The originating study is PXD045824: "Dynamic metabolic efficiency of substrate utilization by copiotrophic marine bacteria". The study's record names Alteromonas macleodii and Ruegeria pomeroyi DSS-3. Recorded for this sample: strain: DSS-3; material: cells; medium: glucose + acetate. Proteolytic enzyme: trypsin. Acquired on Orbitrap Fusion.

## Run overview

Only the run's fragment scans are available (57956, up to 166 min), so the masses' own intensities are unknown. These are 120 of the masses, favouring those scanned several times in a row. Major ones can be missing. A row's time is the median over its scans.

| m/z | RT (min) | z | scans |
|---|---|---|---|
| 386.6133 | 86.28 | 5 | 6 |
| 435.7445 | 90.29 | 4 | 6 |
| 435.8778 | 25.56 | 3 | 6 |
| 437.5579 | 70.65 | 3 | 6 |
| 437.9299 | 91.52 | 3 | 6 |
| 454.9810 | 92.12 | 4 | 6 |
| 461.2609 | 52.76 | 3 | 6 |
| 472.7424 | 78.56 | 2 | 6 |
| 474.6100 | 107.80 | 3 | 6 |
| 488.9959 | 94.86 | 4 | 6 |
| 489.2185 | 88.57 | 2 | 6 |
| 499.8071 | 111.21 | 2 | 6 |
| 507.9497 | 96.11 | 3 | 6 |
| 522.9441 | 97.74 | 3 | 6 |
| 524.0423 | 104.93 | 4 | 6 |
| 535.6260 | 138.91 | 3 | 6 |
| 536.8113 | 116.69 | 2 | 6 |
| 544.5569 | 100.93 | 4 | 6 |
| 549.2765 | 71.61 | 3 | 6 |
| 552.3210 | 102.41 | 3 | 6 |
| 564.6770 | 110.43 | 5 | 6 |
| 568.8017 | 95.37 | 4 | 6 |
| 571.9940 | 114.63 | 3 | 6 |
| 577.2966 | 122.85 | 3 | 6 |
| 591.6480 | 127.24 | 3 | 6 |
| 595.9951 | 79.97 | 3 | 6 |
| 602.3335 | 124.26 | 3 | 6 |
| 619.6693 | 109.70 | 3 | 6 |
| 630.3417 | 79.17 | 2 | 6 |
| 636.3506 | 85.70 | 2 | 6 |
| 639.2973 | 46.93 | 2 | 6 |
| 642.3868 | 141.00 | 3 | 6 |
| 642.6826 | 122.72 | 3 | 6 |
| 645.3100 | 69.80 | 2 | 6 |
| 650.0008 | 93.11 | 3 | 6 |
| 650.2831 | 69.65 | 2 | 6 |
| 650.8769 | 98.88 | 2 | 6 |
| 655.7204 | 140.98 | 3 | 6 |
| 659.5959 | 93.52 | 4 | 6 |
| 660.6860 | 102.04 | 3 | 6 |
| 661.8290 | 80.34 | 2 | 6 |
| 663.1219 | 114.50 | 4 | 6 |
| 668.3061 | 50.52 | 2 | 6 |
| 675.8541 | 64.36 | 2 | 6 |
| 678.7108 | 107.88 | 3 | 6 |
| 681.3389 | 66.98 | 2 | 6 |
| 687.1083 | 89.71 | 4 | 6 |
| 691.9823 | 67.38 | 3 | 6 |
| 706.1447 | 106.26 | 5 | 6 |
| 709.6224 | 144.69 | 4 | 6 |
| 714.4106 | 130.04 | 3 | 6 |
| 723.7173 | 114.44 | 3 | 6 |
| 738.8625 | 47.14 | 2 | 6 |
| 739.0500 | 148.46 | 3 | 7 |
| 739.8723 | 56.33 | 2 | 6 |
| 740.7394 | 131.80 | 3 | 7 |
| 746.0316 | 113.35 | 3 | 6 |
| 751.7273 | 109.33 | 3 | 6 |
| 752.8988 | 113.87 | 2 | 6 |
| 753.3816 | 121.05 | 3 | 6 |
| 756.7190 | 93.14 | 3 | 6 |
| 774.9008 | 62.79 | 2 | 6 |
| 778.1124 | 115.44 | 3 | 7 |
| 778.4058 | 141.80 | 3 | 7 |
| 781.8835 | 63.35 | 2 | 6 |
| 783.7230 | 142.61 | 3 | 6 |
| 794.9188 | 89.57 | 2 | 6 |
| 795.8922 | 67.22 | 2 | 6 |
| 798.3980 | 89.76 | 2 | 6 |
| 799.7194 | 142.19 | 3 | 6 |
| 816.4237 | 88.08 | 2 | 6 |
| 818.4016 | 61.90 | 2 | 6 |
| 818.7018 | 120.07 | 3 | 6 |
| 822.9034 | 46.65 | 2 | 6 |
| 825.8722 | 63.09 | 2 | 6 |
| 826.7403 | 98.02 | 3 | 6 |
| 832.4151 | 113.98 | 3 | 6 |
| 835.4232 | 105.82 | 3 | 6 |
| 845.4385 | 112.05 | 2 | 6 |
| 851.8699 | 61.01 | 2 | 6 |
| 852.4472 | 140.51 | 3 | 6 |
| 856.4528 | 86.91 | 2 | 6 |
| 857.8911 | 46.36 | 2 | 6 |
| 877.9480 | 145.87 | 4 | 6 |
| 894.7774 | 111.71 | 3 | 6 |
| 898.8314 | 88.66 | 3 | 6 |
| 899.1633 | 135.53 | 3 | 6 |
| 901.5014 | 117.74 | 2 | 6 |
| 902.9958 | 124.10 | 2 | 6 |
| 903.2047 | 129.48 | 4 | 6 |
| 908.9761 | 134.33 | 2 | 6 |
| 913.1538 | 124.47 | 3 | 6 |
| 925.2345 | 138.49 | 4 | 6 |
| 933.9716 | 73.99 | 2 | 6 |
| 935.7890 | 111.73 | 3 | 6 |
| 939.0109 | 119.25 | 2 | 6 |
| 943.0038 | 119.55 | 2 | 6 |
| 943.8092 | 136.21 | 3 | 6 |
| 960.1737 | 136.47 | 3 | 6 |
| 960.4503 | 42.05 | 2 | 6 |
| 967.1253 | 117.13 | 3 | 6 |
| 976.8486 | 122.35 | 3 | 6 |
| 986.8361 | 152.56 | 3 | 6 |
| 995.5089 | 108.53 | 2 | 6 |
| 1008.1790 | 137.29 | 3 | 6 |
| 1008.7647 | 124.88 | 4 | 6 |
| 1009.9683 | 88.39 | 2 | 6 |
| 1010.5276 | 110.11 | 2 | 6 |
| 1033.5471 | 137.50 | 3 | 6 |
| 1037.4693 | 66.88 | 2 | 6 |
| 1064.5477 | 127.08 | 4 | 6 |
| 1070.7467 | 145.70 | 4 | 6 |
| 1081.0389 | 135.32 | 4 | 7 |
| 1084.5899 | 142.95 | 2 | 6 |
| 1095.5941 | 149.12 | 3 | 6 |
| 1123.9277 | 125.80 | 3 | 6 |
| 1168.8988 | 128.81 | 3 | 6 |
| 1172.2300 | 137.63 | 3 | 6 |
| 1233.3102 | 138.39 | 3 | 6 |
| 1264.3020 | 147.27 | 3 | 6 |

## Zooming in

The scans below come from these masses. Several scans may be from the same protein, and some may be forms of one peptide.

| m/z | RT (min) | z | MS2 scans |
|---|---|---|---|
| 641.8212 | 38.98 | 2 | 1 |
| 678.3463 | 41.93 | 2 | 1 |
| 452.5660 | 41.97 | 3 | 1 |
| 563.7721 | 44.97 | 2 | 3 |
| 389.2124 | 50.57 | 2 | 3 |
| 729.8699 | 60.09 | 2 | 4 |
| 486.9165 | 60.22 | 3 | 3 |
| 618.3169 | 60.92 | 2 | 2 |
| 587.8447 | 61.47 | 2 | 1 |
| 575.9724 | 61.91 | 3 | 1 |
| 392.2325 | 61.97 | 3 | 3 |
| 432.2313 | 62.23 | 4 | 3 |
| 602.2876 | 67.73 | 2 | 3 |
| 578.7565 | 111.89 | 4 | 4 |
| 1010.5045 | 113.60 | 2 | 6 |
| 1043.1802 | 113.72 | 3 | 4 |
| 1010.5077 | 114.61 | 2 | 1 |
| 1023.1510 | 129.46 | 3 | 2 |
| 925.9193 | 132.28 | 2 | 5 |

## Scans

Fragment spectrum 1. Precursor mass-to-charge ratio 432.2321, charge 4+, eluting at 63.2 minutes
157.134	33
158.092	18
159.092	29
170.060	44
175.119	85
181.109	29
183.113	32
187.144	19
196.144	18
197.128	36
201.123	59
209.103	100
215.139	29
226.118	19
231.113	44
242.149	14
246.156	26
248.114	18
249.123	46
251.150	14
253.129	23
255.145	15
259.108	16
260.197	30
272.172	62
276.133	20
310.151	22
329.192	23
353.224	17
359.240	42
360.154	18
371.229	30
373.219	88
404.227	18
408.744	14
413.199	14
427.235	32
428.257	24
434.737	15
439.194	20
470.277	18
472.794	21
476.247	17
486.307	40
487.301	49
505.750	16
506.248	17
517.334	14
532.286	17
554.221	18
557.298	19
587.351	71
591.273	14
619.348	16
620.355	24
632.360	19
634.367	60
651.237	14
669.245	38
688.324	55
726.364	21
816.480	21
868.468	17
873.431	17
Peptide: HATEDDLKAIDKEIK [99%]
Protein: Pyruvate dehydrogenase E1 component subunit alpha (pdhA, Q5LR89)
What each peak is: [(181.109, "a2"), (209.103, "b2"), (260.197, "y2"), (310.151, "b3"), (353.224, "y9^3+"), (371.229, "y3-H2O"), (408.744, "y7^2+"), (439.194, "b4"), (472.794, "y8^2+"), (517.334, "y4"), (554.221, "b5"), (632.360, "y5"), (651.237, "b6-H2O"), (669.245, "b6"), (816.480, "y7")]
Likely interfering peptide: WAVLHPDEATR/3 at m/z 432.22, with y1 175.119, b4 470.277, y4 476.247, y5 591.273, y6 688.324

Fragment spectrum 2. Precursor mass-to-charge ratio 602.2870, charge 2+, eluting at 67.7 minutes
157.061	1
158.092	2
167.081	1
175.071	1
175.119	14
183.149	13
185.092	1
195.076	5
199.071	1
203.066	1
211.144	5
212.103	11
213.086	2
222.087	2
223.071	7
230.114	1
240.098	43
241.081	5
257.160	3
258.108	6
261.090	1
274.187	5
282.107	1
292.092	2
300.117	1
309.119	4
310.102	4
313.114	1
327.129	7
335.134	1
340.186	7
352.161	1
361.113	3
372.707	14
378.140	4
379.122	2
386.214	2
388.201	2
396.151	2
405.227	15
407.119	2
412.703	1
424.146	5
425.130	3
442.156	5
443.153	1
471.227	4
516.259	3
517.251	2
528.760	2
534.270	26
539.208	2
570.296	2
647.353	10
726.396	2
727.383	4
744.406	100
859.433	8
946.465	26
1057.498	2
Peptide: EQSDPIEMVR [99%]
Protein: Pyruvate dehydrogenase E1 component subunit alpha (pdhA, Q5LR89)
What each peak is: [(158.092, "y1-NH3"), (175.071, "internal-SD-CO"), (175.119, "y1"), (183.149, "internal-PI-CO"), (185.092, "internal-DP-CO"), (203.066, "internal-SD"), (211.144, "internal-PI"), (213.086, "internal-DP"), (230.114, "a2"), (240.098, "b2-H2O"), (241.081, "b2-NH3"), (257.160, "y2-NH3"), (258.108, "b2"), (261.090, "internal-EM"), (274.187, "y2"), (282.107, "internal-SDP-H2O"), (300.117, "internal-SDP"), (327.129, "b3-H2O"), (340.186, "internal-PIE"), (372.707, "y6^2+"), (388.201, "y3-NH3"), (405.227, "y3"), (442.156, "b4-H2O"), (471.227, "internal-PIEM"), (516.259, "y4-H2O"), (528.760, "y9-H2O^2+"), (534.270, "y4"), (539.208, "b5-H2O"), (570.296, "internal-PIEMV"), (647.353, "y5"), (726.396, "y6-H2O"), (727.383, "y6-NH3"), (744.406, "y6"), (859.433, "y7"), (946.465, "y8"), (1057.498, "y9-NH3")]

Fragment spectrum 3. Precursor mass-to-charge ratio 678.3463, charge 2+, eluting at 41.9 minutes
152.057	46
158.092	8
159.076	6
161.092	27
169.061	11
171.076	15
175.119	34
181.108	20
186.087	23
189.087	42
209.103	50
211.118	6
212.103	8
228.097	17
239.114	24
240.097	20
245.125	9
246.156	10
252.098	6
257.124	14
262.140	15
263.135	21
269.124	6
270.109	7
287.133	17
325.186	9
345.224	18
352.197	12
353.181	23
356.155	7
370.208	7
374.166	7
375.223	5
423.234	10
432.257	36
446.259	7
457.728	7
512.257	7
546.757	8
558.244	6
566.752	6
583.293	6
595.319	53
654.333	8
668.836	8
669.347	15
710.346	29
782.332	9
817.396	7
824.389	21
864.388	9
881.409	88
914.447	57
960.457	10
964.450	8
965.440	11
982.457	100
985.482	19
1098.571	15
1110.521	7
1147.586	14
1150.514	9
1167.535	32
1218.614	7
Peptide: QQLAPYAAHEAR via the M+1 peak [90%]
Protein: Glycosyl transferase CAP10 domain-containing protein (SPO0898, Q5LV04)
What each peak is: [(158.092, "y1-NH3"), (175.119, "y1"), (239.114, "b2-H2O"), (240.097, "b2-NH3"), (246.156, "y2"), (257.124, "b2"), (352.197, "b3-H2O"), (353.181, "b3-NH3"), (370.208, "b3"), (423.234, "b4-H2O"), (457.728, "y8^2+"), (512.257, "y4"), (546.757, "b10-NH3^2+"), (583.293, "y5"), (654.333, "y6"), (668.836, "precursor-H2O^2+"), (817.396, "y7"), (914.447, "y8"), (985.482, "y9"), (1098.571, "y10")]
Likely interfering peptide: STGQTGNDYSGIR/2 at m/z 678.31, with b2 189.087, y3 345.224, b4 374.166, y4 432.257, y5 595.319, y6 710.346, y7 824.389, y8 881.409, y9 982.457, y10 1110.521, y11 1167.535

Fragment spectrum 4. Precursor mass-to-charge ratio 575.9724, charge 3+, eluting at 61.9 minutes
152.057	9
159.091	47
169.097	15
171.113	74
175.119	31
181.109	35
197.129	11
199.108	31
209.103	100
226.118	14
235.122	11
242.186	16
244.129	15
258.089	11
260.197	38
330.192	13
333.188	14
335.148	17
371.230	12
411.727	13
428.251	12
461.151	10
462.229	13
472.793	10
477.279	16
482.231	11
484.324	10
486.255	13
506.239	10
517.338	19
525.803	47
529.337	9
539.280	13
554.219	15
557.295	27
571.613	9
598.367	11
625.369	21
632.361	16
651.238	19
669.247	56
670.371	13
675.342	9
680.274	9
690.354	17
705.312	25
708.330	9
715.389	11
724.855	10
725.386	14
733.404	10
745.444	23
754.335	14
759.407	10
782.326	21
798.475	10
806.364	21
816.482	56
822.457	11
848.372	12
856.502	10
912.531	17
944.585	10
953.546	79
The same neutral mass as scan 1, in a different charge state. Recurring here: scan 1's b2, b5, b6, y2, y4, y5, y7 and y8^2+.
Peptide: HATEDDLKAIDKEIK [99%]
Protein: Pyruvate dehydrogenase E1 component subunit alpha (pdhA, Q5LR89)
What each peak is: [(181.109, "a2"), (209.103, "b2"), (242.186, "y2-H2O"), (260.197, "y2"), (371.230, "y3-H2O"), (428.251, "internal-DLKA"), (461.151, "internal-TEDD"), (472.793, "y8^2+"), (482.231, "b9-H2O^2+"), (486.255, "internal-IDKE"), (517.338, "y4"), (529.337, "y9^2+"), (554.219, "b5"), (632.361, "y5"), (651.238, "b6-H2O"), (669.247, "b6"), (724.855, "b13-H2O^2+"), (745.444, "y6"), (754.335, "a7"), (759.407, "y13^2+"), (782.326, "b7"), (798.475, "y7-H2O"), (816.482, "y7"), (944.585, "y8")]

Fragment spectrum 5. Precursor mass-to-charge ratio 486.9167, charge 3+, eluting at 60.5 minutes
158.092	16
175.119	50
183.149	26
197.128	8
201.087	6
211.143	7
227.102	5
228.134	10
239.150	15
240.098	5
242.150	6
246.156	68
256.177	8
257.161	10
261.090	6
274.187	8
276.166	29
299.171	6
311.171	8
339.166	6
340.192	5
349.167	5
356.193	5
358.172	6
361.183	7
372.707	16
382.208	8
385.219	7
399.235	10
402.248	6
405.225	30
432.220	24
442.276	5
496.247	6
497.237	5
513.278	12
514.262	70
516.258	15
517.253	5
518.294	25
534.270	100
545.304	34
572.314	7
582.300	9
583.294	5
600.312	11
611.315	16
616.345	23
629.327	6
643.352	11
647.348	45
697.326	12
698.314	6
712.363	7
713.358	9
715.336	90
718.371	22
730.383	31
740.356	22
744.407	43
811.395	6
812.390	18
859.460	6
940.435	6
Against scan 2, the neutral mass is about 255.17 Da heavier. The peaks in common include that scan's y1, y2, y3, y4, y5, y6 and y6^2+. Shifted by that mass: scan 2's b2 to 513.278 (b4 here).
Peptide: VREQSDPIEMVR [99%]
Protein: Pyruvate dehydrogenase E1 component subunit alpha (pdhA, Q5LR89)
What each peak is: [(158.092, "y1-NH3"), (175.119, "y1"), (183.149, "internal-PI-CO"), (211.143, "internal-PI"), (239.150, "b2-NH3"), (256.177, "b2"), (257.161, "y2-NH3"), (261.090, "internal-EM"), (274.187, "y2"), (349.167, "b6-H2O^2+"), (358.172, "b6^2+"), (372.707, "y6^2+"), (385.219, "b3"), (405.225, "y3"), (496.247, "b4-NH3"), (513.278, "b4"), (516.258, "y4-H2O"), (534.270, "y4"), (572.314, "a5"), (582.300, "b5-H2O"), (600.312, "b5"), (647.348, "y5"), (697.326, "b6-H2O"), (698.314, "b6-NH3"), (715.336, "b6"), (744.407, "y6"), (812.390, "b7")]

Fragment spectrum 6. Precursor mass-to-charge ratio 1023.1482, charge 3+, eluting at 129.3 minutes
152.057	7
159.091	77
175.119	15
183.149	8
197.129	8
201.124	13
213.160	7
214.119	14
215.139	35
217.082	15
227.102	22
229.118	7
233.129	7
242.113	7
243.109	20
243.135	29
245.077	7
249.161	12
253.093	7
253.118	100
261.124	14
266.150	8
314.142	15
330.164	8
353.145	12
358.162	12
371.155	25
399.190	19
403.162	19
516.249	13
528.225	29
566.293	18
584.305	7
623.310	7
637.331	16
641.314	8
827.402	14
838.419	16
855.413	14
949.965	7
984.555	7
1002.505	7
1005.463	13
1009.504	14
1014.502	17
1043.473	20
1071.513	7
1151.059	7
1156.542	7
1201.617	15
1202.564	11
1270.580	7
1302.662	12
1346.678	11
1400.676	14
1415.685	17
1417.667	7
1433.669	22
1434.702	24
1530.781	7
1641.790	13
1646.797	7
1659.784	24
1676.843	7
Peptide: EIVNQAAEFSKESPEPSVDELWTDIYA [90%]
Protein: Pyruvate dehydrogenase E1 component subunit alpha (pdhA, Q5LR89)
What each peak is: [(159.091, "immonium W"), (215.139, "a2"), (243.135, "b2"), (253.118, "y2"), (330.164, "internal-TDI"), (358.162, "internal-DEL"), (399.190, "internal-PSVD"), (403.162, "internal-WTD"), (516.249, "internal-LWTD"), (566.293, "b5-H2O"), (584.305, "b5"), (637.331, "b6-H2O"), (641.314, "internal-PSVDEL"), (855.413, "b8"), (1002.505, "b9"), (1071.513, "b10-H2O"), (1346.678, "b12"), (1415.685, "b13-H2O"), (1433.669, "b13"), (1641.790, "b15-H2O"), (1659.784, "b15")]

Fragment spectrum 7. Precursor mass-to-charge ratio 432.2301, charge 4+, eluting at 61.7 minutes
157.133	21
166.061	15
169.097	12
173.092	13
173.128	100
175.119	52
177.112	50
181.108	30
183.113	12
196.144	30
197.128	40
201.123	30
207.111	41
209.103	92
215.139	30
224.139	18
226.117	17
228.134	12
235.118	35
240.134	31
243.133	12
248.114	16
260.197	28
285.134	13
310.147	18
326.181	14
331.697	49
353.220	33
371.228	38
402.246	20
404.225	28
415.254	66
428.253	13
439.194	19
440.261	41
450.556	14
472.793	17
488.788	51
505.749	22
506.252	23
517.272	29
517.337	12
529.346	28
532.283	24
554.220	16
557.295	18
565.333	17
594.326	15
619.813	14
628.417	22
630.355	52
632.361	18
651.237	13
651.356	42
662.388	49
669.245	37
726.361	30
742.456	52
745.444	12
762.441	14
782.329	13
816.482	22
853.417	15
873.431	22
The same neutral mass as scan 4, in a different charge state and at about the same time. The peaks in common include that scan's b6, b7, y2, y4, y5, y6, y7 and y8^2+.
Peptide: HATEDDLKAIDKEIK [99%]
Protein: Pyruvate dehydrogenase E1 component subunit alpha (pdhA, Q5LR89)
What each peak is: [(181.108, "a2"), (209.103, "b2"), (260.197, "y2"), (310.147, "b3"), (371.228, "y3-H2O"), (428.253, "internal-DLKA"), (439.194, "b4"), (472.793, "y8^2+"), (517.337, "y4"), (554.220, "b5"), (632.361, "y5"), (651.237, "b6-H2O"), (669.245, "b6"), (745.444, "y6"), (782.329, "b7"), (816.482, "y7")]
Likely interfering peptide: QLLEAGVHFGHQTQR/4 at m/z 430.98, with y1 175.119, y3 404.225, y4 532.283, y6 726.361, y7 873.431

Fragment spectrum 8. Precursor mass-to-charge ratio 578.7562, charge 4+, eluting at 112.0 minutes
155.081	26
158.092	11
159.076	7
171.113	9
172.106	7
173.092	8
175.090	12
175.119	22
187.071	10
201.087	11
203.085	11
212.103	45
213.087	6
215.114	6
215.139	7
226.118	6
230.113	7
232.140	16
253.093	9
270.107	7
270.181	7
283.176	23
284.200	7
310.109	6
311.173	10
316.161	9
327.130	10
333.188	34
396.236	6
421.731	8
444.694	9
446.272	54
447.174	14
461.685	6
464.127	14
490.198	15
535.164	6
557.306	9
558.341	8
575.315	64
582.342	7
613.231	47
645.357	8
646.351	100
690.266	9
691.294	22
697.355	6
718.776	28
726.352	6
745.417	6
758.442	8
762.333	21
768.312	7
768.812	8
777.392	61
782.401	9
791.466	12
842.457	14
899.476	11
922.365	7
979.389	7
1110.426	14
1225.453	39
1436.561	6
Peptide: DHGHMLAC[+57.0215]GMDPGGVMAELTGR [99%]
Protein: Pyruvate dehydrogenase E1 component subunit alpha (pdhA, Q5LR89)
What each peak is: [(155.081, "internal-PG"), (158.092, "y1-NH3"), (159.076, "internal-TG"), (173.092, "internal-AE-CO"), (175.090, "internal-MA-CO"), (175.119, "y1"), (201.087, "internal-AE"), (203.085, "internal-MA"), (212.103, "internal-PGG"), (213.087, "internal-DP"), (215.114, "y2-NH3"), (215.139, "internal-LT"), (232.140, "y2"), (253.093, "b2"), (270.107, "internal-DPG"), (311.173, "internal-PGGV"), (316.161, "y3-NH3"), (327.130, "b9^3+"), (333.188, "y3"), (446.272, "y4"), (447.174, "b4"), (461.685, "b8^2+"), (464.127, "internal-C[+57.0215]GMD"), (490.198, "b9^2+"), (557.306, "y5-H2O"), (575.315, "y5"), (613.231, "b11^2+"), (646.351, "y6"), (690.266, "b13^2+"), (691.294, "b6"), (718.776, "b14^2+"), (762.333, "b7"), (768.312, "b15^2+"), (768.812, "b15^2+ isotope"), (777.392, "y7"), (922.365, "b8"), (979.389, "b9"), (1110.426, "b10"), (1225.453, "b11"), (1436.561, "b14")]

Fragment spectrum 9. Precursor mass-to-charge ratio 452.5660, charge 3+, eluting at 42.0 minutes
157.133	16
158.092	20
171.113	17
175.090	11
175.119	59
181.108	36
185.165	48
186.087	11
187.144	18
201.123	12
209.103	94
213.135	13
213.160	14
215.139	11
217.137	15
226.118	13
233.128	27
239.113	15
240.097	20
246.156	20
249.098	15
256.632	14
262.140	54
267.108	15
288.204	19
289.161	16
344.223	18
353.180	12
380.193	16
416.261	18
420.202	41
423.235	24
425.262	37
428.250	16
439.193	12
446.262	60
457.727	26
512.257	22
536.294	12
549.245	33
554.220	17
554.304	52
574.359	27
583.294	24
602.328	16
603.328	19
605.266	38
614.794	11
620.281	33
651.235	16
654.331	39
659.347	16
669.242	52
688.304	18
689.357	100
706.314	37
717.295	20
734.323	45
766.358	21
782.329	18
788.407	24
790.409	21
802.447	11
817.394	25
Against scan 7, the neutral mass is about 370.22 Da lighter. Recurring here: that scan's b2, b4, b5, b6 and b7. Shifted by that mass: scan 7's y5 to 262.140 (y2 here), y7 to 446.262 (y4 here).
Peptide: HATEDDLKAIDK [99%]
Protein: Pyruvate dehydrogenase E1 component subunit alpha (pdhA, Q5LR89)
What each peak is: [(181.108, "a2"), (209.103, "b2"), (262.140, "y2"), (344.223, "y6^2+"), (428.250, "y4-H2O"), (439.193, "b4"), (446.262, "y4"), (554.220, "b5"), (574.359, "y5"), (651.235, "b6-H2O"), (669.242, "b6"), (782.329, "b7")]
Likely interfering peptide: QQLAPYAAHEAR/3 at m/z 452.23, with y1 175.119, y2 246.156, y4 512.257, y5 583.294, y6 654.331, y7 817.394

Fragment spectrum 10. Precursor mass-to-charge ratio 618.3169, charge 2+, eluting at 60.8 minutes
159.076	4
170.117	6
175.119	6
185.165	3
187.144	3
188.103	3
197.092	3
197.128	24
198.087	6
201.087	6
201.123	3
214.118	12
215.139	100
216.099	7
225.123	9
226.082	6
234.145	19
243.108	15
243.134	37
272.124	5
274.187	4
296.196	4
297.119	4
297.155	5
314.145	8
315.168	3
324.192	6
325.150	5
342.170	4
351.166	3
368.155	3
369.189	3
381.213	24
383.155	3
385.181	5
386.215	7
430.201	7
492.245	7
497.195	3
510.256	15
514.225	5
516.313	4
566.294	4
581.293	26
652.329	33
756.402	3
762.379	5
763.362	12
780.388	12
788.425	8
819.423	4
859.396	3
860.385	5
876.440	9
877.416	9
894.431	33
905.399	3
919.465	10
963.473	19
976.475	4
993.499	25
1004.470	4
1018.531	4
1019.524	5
Peptide: EIVNQAAEFSK [99%]
Protein: Pyruvate dehydrogenase E1 component subunit alpha (pdhA, Q5LR89)
What each peak is: [(201.087, "internal-AE"), (214.118, "internal-VN"), (215.139, "a2"), (225.123, "b2-H2O"), (234.145, "y2"), (243.108, "internal-NQ"), (243.134, "b2"), (272.124, "internal-AAE"), (314.145, "internal-NQA"), (324.192, "b3-H2O"), (381.213, "y3"), (385.181, "internal-NQAA"), (492.245, "y4-H2O"), (510.256, "y4"), (566.294, "b5-H2O"), (581.293, "y5"), (652.329, "y6"), (762.379, "y7-H2O"), (763.362, "y7-NH3"), (780.388, "y7"), (894.431, "y8"), (976.475, "y9-NH3"), (993.499, "y9")]
Likely interfering peptide: SAISGSTDLEVR/2 at m/z 617.82, with b2 159.076, y1 175.119, y2 274.187, y4 516.313, y7 819.423, y8 876.440, y9 963.473

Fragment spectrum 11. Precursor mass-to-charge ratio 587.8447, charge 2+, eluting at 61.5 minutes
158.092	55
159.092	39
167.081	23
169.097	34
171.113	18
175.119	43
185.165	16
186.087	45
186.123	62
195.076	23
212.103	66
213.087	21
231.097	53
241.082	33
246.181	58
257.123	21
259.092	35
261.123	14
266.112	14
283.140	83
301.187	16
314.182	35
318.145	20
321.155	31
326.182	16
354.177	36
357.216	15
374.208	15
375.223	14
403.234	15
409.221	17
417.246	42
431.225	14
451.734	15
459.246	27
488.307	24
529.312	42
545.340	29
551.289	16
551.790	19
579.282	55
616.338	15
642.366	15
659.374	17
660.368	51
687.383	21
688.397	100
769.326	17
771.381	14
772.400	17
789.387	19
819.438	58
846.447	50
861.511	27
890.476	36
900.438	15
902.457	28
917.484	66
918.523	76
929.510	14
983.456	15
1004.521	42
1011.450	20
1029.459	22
Peptide: AGKGPYILEVK [90%]
Protein: Pyruvate dehydrogenase E1 component subunit alpha (pdhA, Q5LR89)
What each peak is: [(246.181, "y2"), (314.182, "b4"), (357.216, "y3-H2O"), (375.223, "y3"), (488.307, "y4"), (687.383, "b7"), (861.511, "y7"), (918.523, "y8"), (929.510, "b9")]
Likely interfering peptide: APNAMGTLGNVK/2 at m/z 586.81, with b2 169.097, b3 283.140, b4 354.177, y4 417.246, y7 688.397, y8 819.438, y9 890.476, y10 1004.521

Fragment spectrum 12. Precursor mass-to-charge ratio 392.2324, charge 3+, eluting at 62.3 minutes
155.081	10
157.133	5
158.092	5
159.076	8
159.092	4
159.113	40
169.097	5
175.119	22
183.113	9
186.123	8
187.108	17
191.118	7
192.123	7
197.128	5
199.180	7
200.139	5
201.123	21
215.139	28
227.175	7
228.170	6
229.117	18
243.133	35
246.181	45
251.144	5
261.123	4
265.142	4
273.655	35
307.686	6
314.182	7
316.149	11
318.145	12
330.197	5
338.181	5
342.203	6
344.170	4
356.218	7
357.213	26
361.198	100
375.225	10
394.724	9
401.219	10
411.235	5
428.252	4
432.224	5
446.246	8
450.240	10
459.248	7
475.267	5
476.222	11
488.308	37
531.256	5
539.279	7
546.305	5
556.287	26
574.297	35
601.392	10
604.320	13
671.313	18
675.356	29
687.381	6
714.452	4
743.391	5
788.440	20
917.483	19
The same neutral mass as scan 11, in a different charge state. Shared peaks include that scan's b4, b7, y2, y3 and y4.
Peptide: AGKGPYILEVK [99%]
Protein: Pyruvate dehydrogenase E1 component subunit alpha (pdhA, Q5LR89)
What each peak is: [(228.170, "y2-H2O"), (246.181, "y2"), (314.182, "b4"), (318.145, "internal-GPY"), (342.203, "internal-LEV"), (356.218, "internal-ILE"), (357.213, "y3-H2O"), (375.225, "y3"), (411.235, "b5"), (488.308, "y4"), (546.305, "a6"), (556.287, "b6-H2O"), (574.297, "b6"), (601.392, "y5"), (687.381, "b7")]
Likely interfering peptide: ASVELAKDWR/3 at m/z 392.21, with b2 159.076, y1 175.119, y2 361.198, y3 476.222, y4 604.320, y5 675.356, y6 788.440, y7 917.483

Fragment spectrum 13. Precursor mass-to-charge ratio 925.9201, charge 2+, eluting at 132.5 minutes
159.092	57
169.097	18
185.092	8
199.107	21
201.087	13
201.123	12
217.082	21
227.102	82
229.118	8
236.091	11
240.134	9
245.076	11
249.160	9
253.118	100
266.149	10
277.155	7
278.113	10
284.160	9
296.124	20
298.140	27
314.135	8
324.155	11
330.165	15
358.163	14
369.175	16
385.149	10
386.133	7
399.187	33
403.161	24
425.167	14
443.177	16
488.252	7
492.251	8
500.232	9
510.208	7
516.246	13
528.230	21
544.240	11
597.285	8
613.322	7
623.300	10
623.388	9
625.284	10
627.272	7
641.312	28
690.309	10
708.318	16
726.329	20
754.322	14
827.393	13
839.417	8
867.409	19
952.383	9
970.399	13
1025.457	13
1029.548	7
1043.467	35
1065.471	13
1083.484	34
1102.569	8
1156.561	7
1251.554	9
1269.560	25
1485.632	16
Peptide: ESPEPSVDELWTDIYA [99%]
Protein: Pyruvate dehydrogenase E1 component subunit alpha (pdhA, Q5LR89)
What each peak is: [(159.092, "immonium W"), (217.082, "b2"), (253.118, "y2"), (266.149, "internal-PSV-H2O"), (284.160, "internal-PSV"), (296.124, "b3-H2O"), (314.135, "b3"), (324.155, "internal-PEP"), (330.165, "internal-TDI"), (358.163, "internal-DEL"), (385.149, "internal-WTD-H2O"), (399.187, "internal-PSVD"), (403.161, "internal-WTD"), (425.167, "b4-H2O"), (443.177, "b4"), (516.246, "internal-LWTD"), (528.230, "internal-PSVDE"), (544.240, "internal-DELW"), (625.284, "internal-PEPSVD"), (641.312, "internal-PSVDEL"), (708.318, "b7-H2O"), (726.329, "b7"), (952.383, "b9-H2O"), (970.399, "b9"), (1065.471, "b10-H2O"), (1083.484, "b10"), (1251.554, "b11-H2O"), (1269.560, "b11"), (1485.632, "b13")]

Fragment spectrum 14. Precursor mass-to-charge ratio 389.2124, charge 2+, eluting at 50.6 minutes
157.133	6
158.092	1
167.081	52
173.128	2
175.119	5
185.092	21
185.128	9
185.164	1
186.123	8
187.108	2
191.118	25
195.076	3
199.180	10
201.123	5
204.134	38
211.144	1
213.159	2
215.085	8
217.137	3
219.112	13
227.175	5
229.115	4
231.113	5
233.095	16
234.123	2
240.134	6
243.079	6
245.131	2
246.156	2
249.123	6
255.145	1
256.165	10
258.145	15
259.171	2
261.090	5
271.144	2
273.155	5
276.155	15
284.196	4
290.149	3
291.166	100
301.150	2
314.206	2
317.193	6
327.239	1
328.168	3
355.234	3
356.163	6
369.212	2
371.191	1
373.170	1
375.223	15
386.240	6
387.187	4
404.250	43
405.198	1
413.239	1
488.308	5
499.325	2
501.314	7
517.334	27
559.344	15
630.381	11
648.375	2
Peptide: EMLLSGK [99%]
Protein: Pyruvate dehydrogenase E1 component subunit alpha (pdhA, Q5LR89)
What each peak is: [(173.128, "internal-LS-CO"), (186.123, "y2-H2O"), (187.108, "y2-NH3"), (199.180, "internal-LL-CO"), (201.123, "internal-LS"), (204.134, "y2"), (217.137, "internal-ML-CO"), (227.175, "internal-LL"), (233.095, "a2"), (240.134, "internal-LSG-H2O"), (243.079, "b2-H2O"), (245.131, "internal-ML"), (258.145, "internal-LSG"), (259.171, "y5^2+"), (261.090, "b2"), (273.155, "y3-H2O"), (291.166, "y3"), (314.206, "internal-LLS"), (356.163, "b3-H2O"), (386.240, "y4-H2O"), (404.250, "y4"), (499.325, "y5-H2O"), (517.334, "y5"), (648.375, "y6")]

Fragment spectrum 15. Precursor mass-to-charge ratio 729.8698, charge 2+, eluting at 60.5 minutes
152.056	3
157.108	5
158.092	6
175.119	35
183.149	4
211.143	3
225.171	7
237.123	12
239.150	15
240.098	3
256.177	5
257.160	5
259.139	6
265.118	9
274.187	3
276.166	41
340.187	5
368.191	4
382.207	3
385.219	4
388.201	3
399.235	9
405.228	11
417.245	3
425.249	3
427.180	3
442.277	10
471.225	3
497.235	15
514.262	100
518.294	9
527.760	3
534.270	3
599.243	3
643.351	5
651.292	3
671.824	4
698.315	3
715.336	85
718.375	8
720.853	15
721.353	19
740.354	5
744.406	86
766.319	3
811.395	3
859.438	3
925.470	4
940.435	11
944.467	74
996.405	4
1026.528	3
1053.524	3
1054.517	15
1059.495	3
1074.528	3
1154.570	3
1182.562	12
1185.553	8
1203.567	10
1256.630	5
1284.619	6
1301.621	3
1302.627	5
Same neutral mass as scan 5, in a different charge state and at about the same time. Recurring here: scan 5's b2, b3, b6, y1, y2, y3, y4 and y6.
Peptide: VREQSDPIEMVR [99%]
Protein: Pyruvate dehydrogenase E1 component subunit alpha (pdhA, Q5LR89)
What each peak is: [(157.108, "y1-H2O"), (158.092, "y1-NH3"), (175.119, "y1"), (183.149, "internal-PI-CO"), (211.143, "internal-PI"), (239.150, "b2-NH3"), (256.177, "b2"), (257.160, "y2-NH3"), (274.187, "y2"), (340.187, "internal-PIE"), (368.191, "b3-NH3"), (385.219, "b3"), (388.201, "y3-NH3"), (405.228, "y3"), (471.225, "internal-PIEM"), (527.760, "b9^2+"), (534.270, "y4"), (671.824, "y11-NH3^2+"), (698.315, "b6-NH3"), (715.336, "b6"), (721.353, "precursor-NH3^2+"), (744.406, "y6"), (859.438, "y7"), (925.470, "b8"), (1026.528, "a9"), (1054.517, "b9"), (1074.528, "y9"), (1185.553, "b10"), (1203.567, "y10"), (1256.630, "a11"), (1284.619, "b11")]

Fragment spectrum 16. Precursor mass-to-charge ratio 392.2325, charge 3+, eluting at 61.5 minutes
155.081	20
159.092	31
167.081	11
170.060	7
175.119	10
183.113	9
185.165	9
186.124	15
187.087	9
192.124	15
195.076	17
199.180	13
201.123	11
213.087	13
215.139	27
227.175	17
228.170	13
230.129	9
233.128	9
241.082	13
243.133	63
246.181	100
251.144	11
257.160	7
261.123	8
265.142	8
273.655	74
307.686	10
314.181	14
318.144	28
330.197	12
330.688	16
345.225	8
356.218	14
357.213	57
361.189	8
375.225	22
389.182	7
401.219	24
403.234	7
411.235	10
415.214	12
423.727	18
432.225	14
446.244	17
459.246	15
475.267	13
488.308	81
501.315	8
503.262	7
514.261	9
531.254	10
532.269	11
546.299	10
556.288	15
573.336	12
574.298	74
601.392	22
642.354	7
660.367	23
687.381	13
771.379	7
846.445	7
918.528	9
Same precursor as scan 12. Recurring here: scan 12's b4, b5, b6, b7, y2, y3, y4 and y5.
Peptide: AGKGPYILEVK [99%]
Protein: Pyruvate dehydrogenase E1 component subunit alpha (pdhA, Q5LR89)
What each peak is: [(228.170, "y2-H2O"), (246.181, "y2"), (257.160, "b3"), (314.181, "b4"), (318.144, "internal-GPY"), (356.218, "internal-ILE"), (357.213, "y3-H2O"), (375.225, "y3"), (411.235, "b5"), (488.308, "y4"), (546.299, "a6"), (556.288, "b6-H2O"), (574.298, "b6"), (601.392, "y5"), (687.381, "b7"), (918.528, "y8")]

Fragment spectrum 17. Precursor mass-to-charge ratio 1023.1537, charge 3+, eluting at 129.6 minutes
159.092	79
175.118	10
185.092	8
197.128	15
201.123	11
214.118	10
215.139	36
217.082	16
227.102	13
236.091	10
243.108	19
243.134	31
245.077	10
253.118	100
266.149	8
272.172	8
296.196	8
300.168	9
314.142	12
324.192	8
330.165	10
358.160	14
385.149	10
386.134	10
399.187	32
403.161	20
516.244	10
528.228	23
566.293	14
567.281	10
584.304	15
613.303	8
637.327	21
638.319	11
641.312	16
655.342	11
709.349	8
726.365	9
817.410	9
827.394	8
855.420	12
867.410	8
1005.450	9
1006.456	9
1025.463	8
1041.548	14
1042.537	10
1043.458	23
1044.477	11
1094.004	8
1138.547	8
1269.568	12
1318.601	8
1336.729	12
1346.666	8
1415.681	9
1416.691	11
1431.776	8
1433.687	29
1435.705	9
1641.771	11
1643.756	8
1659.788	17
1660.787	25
The same precursor as scan 6 and at about the same time. Shared peaks include that scan's b2, b5, b8, b12, b13, b15 and y2.
Peptide: EIVNQAAEFSKESPEPSVDELWTDIYA [90%]
Protein: Pyruvate dehydrogenase E1 component subunit alpha (pdhA, Q5LR89)
What each peak is: [(159.092, "immonium W"), (185.092, "internal-SP"), (214.118, "internal-VN"), (215.139, "a2"), (217.082, "internal-ES"), (227.102, "internal-PE"), (243.108, "internal-NQ"), (243.134, "b2"), (245.077, "internal-DE"), (253.118, "y2"), (300.168, "internal-LW"), (324.192, "b3-H2O"), (330.165, "internal-TDI"), (358.160, "internal-DEL"), (385.149, "internal-WTD-H2O"), (399.187, "internal-PSVD"), (403.161, "internal-WTD"), (516.244, "internal-LWTD"), (528.228, "internal-PSVDE"), (566.293, "b5-H2O"), (567.281, "b5-NH3"), (584.304, "b5"), (637.327, "b6-H2O"), (638.319, "b6-NH3"), (641.312, "internal-PSVDEL"), (655.342, "b6"), (709.349, "b7-NH3"), (855.420, "b8"), (1094.004, "b20^2+"), (1346.666, "b12"), (1415.681, "b13-H2O"), (1416.691, "b13-H2O isotope"), (1433.687, "b13"), (1641.771, "b15-H2O"), (1659.788, "b15"), (1660.787, "b15 isotope")]

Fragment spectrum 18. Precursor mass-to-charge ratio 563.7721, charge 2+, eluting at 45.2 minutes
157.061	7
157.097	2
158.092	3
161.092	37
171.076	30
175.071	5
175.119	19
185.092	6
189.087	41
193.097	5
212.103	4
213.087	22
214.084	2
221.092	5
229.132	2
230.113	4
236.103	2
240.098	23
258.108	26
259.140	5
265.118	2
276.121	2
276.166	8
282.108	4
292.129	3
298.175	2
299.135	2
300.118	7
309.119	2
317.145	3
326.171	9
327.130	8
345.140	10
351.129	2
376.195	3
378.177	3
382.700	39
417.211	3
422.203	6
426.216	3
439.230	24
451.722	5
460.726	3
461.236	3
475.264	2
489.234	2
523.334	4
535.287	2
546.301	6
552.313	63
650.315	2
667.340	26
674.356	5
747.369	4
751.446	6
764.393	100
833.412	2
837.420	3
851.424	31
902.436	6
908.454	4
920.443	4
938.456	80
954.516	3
Peptide: STSSPDIYTR [99%]
Protein: Pyruvate dehydrogenase E1 component subunit alpha (pdhA, Q5LR89)
What each peak is: [(157.061, "internal-SS-H2O"), (157.097, "internal-SP-CO"), (158.092, "y1-NH3"), (161.092, "a2"), (171.076, "b2-H2O"), (175.071, "internal-SS"), (175.119, "y1"), (185.092, "internal-SP"), (189.087, "b2"), (213.087, "internal-PD"), (258.108, "b3-H2O"), (259.140, "y2-NH3"), (265.118, "internal-YT"), (276.121, "b3"), (276.166, "y2"), (282.108, "internal-SPD-H2O"), (300.118, "internal-SPD"), (326.171, "internal-PDI"), (345.140, "b4-H2O"), (382.700, "y6^2+"), (417.211, "y7-H2O^2+"), (422.203, "y3-NH3"), (426.216, "y7^2+"), (439.230, "y3"), (460.726, "y8-H2O^2+"), (489.234, "internal-PDIY"), (535.287, "y4-NH3"), (552.313, "y4"), (650.315, "y5-NH3"), (667.340, "y5"), (747.369, "y6-NH3"), (764.393, "y6"), (833.412, "y7-H2O"), (851.424, "y7"), (920.443, "y8-H2O"), (938.456, "y8")]

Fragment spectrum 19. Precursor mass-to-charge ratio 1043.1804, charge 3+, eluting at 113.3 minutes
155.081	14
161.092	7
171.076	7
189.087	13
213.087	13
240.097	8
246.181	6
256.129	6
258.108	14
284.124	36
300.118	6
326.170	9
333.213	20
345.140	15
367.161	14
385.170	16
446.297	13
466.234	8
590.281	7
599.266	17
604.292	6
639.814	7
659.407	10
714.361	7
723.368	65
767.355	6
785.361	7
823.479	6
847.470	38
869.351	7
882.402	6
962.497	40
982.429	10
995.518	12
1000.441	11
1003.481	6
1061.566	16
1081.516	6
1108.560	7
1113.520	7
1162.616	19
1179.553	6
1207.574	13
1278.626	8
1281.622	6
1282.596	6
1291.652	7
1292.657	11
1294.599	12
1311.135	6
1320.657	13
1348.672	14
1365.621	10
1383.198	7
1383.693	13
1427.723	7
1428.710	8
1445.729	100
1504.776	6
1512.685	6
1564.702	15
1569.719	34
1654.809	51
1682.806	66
Peptide: STSSPDIYTRGEAFGIPGETVDGMNVLSVK [99%]
Protein: Pyruvate dehydrogenase E1 component subunit alpha (pdhA, Q5LR89)
What each peak is: [(155.081, "internal-PG"), (161.092, "a2"), (171.076, "b2-H2O"), (189.087, "b2"), (213.087, "internal-PD"), (246.181, "y2"), (258.108, "b3-H2O"), (284.124, "internal-PGE"), (300.118, "internal-SPD"), (326.170, "internal-PDI"), (333.213, "y3"), (345.140, "b4-H2O"), (385.170, "internal-PGET"), (446.297, "y4"), (590.281, "internal-PDIYT"), (599.266, "internal-PGETVD"), (659.407, "y6"), (714.361, "y14-H2O^2+"), (723.368, "y14^2+"), (785.361, "b15^2+"), (847.470, "y8"), (962.497, "y9"), (1061.566, "y10"), (1162.616, "y11"), (1291.652, "y12"), (1294.599, "b12"), (1348.672, "y13"), (1365.621, "b13"), (1383.198, "y26^2+"), (1383.693, "y26^2+ isotope"), (1427.723, "y14-H2O"), (1428.710, "y14-NH3"), (1445.729, "y14"), (1512.685, "b14"), (1569.719, "b15"), (1654.809, "a16"), (1682.806, "b16")]

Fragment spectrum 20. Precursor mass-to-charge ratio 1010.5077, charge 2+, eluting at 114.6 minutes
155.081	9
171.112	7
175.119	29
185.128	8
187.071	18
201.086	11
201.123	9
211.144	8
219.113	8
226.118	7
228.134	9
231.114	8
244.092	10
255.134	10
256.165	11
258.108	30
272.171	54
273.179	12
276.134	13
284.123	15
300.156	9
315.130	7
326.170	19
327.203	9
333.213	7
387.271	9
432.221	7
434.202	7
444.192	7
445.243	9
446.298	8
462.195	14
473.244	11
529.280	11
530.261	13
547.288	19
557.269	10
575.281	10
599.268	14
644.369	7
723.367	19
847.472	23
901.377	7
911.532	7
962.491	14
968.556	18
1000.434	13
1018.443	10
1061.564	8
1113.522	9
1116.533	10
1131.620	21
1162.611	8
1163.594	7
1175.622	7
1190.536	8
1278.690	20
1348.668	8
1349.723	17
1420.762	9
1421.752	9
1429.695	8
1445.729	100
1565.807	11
Compared with scan 19, this peptide measures about 1107.52 Da lighter. Recurring here: that scan's y4, y8, y9, y10, y11, y13, y14 and y14^2+. Moved by the same mass: scan 19's b13 to 258.108 (b3 here), b15 to 462.195 (b5 here), b16 to 575.281 (b6 here).
Peptide: GEAFGIPGETVDGMNVLSVK [99%]
Protein: Pyruvate dehydrogenase E1 component subunit alpha (pdhA, Q5LR89)
What each peak is: [(187.071, "b2"), (258.108, "b3"), (276.134, "internal-AFG"), (284.123, "internal-PGE"), (327.203, "internal-NVL"), (333.213, "y3"), (434.202, "a5"), (444.192, "b5-H2O"), (446.298, "y4"), (462.195, "b5"), (547.288, "a6"), (557.269, "b6-H2O"), (575.281, "b6"), (599.268, "internal-PGETVD"), (723.367, "y14^2+"), (847.472, "y8"), (962.491, "y9"), (1061.564, "y10"), (1162.611, "y11"), (1348.668, "y13"), (1445.729, "y14")]

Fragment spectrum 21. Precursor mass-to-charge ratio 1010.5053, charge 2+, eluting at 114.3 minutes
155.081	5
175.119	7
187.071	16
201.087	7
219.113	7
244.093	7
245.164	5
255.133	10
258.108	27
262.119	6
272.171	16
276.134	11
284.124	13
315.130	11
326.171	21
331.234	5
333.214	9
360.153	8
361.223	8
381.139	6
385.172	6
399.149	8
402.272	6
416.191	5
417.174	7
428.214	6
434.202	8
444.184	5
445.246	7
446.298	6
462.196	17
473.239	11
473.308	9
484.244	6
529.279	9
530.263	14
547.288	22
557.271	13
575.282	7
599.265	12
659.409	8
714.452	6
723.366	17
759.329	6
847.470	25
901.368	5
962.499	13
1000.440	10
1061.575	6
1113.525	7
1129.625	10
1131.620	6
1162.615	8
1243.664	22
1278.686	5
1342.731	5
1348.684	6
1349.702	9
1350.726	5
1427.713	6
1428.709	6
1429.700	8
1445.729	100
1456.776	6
The same precursor as scan 20 and at about the same time. Recurring here: scan 20's y4, y8, y9, y10, y11, y13, y14 and y14^2+.
Peptide: GEAFGIPGETVDGMNVLSVK [99%]
Protein: Pyruvate dehydrogenase E1 component subunit alpha (pdhA, Q5LR89)
What each peak is: [(155.081, "internal-PG"), (187.071, "b2"), (201.087, "internal-EA"), (219.113, "internal-AF"), (258.108, "b3"), (276.134, "internal-AFG"), (284.124, "internal-PGE"), (333.214, "y3"), (385.172, "internal-PGET"), (434.202, "a5"), (444.184, "b5-H2O"), (446.298, "y4"), (462.196, "b5"), (547.288, "a6"), (557.271, "b6-H2O"), (575.282, "b6"), (599.265, "internal-PGETVD"), (659.409, "y6"), (723.366, "y14^2+"), (847.470, "y8"), (962.499, "y9"), (1061.575, "y10"), (1162.615, "y11"), (1348.684, "y13"), (1427.713, "y14-H2O"), (1428.709, "y14-NH3"), (1429.700, "y14-NH3 isotope"), (1445.729, "y14")]
Likely interfering peptide: EGETFNVNGDTAAGAIAAALK/2 at m/z 1010.51, with y3 331.234, y4 402.272, y5 473.308, y8 714.452, y13 1129.625, y14 1243.664, y15 1342.731, y16 1456.776

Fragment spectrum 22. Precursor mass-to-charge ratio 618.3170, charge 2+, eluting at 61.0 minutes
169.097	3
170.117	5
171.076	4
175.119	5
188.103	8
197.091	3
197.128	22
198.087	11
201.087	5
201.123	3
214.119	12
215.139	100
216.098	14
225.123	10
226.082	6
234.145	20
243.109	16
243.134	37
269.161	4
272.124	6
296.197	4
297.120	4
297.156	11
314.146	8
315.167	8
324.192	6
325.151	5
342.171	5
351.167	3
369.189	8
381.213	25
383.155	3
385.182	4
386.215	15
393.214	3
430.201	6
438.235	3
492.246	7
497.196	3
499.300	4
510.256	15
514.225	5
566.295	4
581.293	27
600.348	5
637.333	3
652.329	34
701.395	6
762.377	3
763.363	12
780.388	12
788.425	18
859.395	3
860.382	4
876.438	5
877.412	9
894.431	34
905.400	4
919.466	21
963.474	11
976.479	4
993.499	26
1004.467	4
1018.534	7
Same precursor as scan 10 and at about the same time. Shared peaks include scan 10's y2, y3, y4, y5, y6, y7, y8 and y9.
Peptide: EIVNQAAEFSK [99%]
Protein: Pyruvate dehydrogenase E1 component subunit alpha (pdhA, Q5LR89)
What each peak is: [(201.087, "internal-AE"), (214.119, "internal-VN"), (215.139, "a2"), (225.123, "b2-H2O"), (234.145, "y2"), (243.109, "internal-NQ"), (243.134, "b2"), (272.124, "internal-AAE"), (314.146, "internal-NQA"), (324.192, "b3-H2O"), (381.213, "y3"), (385.182, "internal-NQAA"), (438.235, "b4-H2O"), (492.246, "y4-H2O"), (510.256, "y4"), (566.295, "b5-H2O"), (581.293, "y5"), (637.333, "b6-H2O"), (652.329, "y6"), (762.377, "y7-H2O"), (763.363, "y7-NH3"), (780.388, "y7"), (877.412, "y8-NH3"), (894.431, "y8"), (976.479, "y9-NH3"), (993.499, "y9")]

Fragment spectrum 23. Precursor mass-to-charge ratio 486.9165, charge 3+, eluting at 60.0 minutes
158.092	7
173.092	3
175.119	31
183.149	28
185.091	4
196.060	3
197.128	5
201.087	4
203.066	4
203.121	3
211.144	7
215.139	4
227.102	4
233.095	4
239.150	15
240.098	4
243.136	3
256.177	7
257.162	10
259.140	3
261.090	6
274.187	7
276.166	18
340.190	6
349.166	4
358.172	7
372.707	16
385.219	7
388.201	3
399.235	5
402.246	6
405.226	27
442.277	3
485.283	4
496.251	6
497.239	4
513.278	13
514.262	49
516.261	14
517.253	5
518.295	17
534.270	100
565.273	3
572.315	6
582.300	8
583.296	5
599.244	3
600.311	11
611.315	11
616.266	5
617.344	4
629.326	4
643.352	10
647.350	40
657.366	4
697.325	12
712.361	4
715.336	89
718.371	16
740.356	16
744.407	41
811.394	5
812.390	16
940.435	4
The same precursor as scan 5. Recurring here: that scan's b7, y1, y2, y3, y4, y5, y6 and y6^2+.
Peptide: VREQSDPIEMVR [99%]
Protein: Pyruvate dehydrogenase E1 component subunit alpha (pdhA, Q5LR89)
What each peak is: [(158.092, "y1-NH3"), (175.119, "y1"), (183.149, "internal-PI-CO"), (203.066, "internal-SD"), (211.144, "internal-PI"), (215.139, "internal-IE-CO"), (233.095, "internal-EM-CO"), (239.150, "b2-NH3"), (243.136, "internal-IE"), (256.177, "b2"), (257.162, "y2-NH3"), (261.090, "internal-EM"), (274.187, "y2"), (349.166, "b6-H2O^2+"), (358.172, "b6^2+"), (372.707, "y6^2+"), (385.219, "b3"), (388.201, "y3-NH3"), (405.226, "y3"), (485.283, "a4"), (496.251, "b4-NH3"), (513.278, "b4"), (516.261, "y4-H2O"), (534.270, "y4"), (572.315, "a5"), (582.300, "b5-H2O"), (600.311, "b5"), (647.350, "y5"), (697.325, "b6-H2O"), (715.336, "b6"), (744.407, "y6"), (812.390, "b7")]

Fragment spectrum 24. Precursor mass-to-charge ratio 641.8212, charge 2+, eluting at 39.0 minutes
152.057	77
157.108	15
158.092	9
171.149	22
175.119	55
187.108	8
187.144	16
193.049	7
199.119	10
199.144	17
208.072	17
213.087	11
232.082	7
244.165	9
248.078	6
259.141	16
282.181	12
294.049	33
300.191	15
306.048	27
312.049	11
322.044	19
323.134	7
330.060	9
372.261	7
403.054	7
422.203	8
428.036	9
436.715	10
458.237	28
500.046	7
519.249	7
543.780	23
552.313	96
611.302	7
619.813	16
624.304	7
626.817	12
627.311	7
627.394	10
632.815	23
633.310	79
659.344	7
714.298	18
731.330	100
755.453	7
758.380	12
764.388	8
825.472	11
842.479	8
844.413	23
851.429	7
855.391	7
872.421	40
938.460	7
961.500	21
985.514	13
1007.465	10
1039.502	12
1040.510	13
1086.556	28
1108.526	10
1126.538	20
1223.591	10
Compared with scan 18, the neutral mass is about 156.10 Da heavier. Recurring here: that scan's y1, y4, y6, y7 and y8.
Peptide: RSTSSPDIYTR [99%]
Protein: Pyruvate dehydrogenase E1 component subunit alpha (pdhA, Q5LR89)
What each peak is: [(157.108, "y1-H2O"), (158.092, "y1-NH3"), (175.119, "y1"), (213.087, "internal-PD"), (259.141, "y2-NH3"), (422.203, "y3-NH3"), (519.249, "b5"), (552.313, "y4"), (632.815, "precursor-H2O^2+"), (633.310, "precursor-NH3^2+"), (714.298, "b7-NH3"), (731.330, "b7"), (764.388, "y6"), (844.413, "b8"), (851.429, "y7"), (938.460, "y8"), (1007.465, "b9"), (1039.502, "y9"), (1040.510, "y9 isotope"), (1108.526, "b10"), (1126.538, "y10")]

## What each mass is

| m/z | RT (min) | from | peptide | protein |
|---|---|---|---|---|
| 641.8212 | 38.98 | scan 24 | RSTSSPDIYTR | pdhA |
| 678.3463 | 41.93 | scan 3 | QQLAPYAAHEAR via the M+1 peak | Glycosyl transferase CAP10 domain-containing protein (Q5LV04) |
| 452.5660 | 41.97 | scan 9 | HATEDDLKAIDK | pdhA |
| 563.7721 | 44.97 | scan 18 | STSSPDIYTR | pdhA |
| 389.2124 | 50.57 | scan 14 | EMLLSGK | pdhA |
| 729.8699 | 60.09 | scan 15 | VREQSDPIEMVR | pdhA |
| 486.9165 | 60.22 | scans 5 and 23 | VREQSDPIEMVR | pdhA |
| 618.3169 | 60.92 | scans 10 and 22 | EIVNQAAEFSK | pdhA |
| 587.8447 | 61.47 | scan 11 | AGKGPYILEVK | pdhA |
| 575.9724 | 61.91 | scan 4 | HATEDDLKAIDKEIK | pdhA |
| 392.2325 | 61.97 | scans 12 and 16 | AGKGPYILEVK | pdhA |
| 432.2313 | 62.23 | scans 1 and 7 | HATEDDLKAIDKEIK | pdhA |
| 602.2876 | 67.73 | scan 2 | EQSDPIEMVR | pdhA |
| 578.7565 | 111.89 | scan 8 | DHGHMLAC[+57.0215]GMDPGGVMAELTGR | pdhA |
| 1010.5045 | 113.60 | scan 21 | GEAFGIPGETVDGMNVLSVK | pdhA |
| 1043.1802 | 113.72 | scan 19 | STSSPDIYTRGEAFGIPGETVDGMNVLSVK | pdhA |
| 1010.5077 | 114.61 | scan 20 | GEAFGIPGETVDGMNVLSVK | pdhA |
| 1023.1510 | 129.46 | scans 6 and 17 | EIVNQAAEFSKESPEPSVDELWTDIYA | pdhA |
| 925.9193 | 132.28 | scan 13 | ESPEPSVDELWTDIYA | pdhA |

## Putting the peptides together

- Scans 1, 2, 4, 5, 6, 7, 8, 9, 10, 11, 12, 13, 14, 15, 16, 17, 18, 19, 20, 21, 22, 23 and 24: 14 peptides of Pyruvate dehydrogenase E1 component subunit alpha (pdhA, Q5LR89). These scans cover residues 77-98, 194-224, 236-246 and 270-330 of its 330 residues.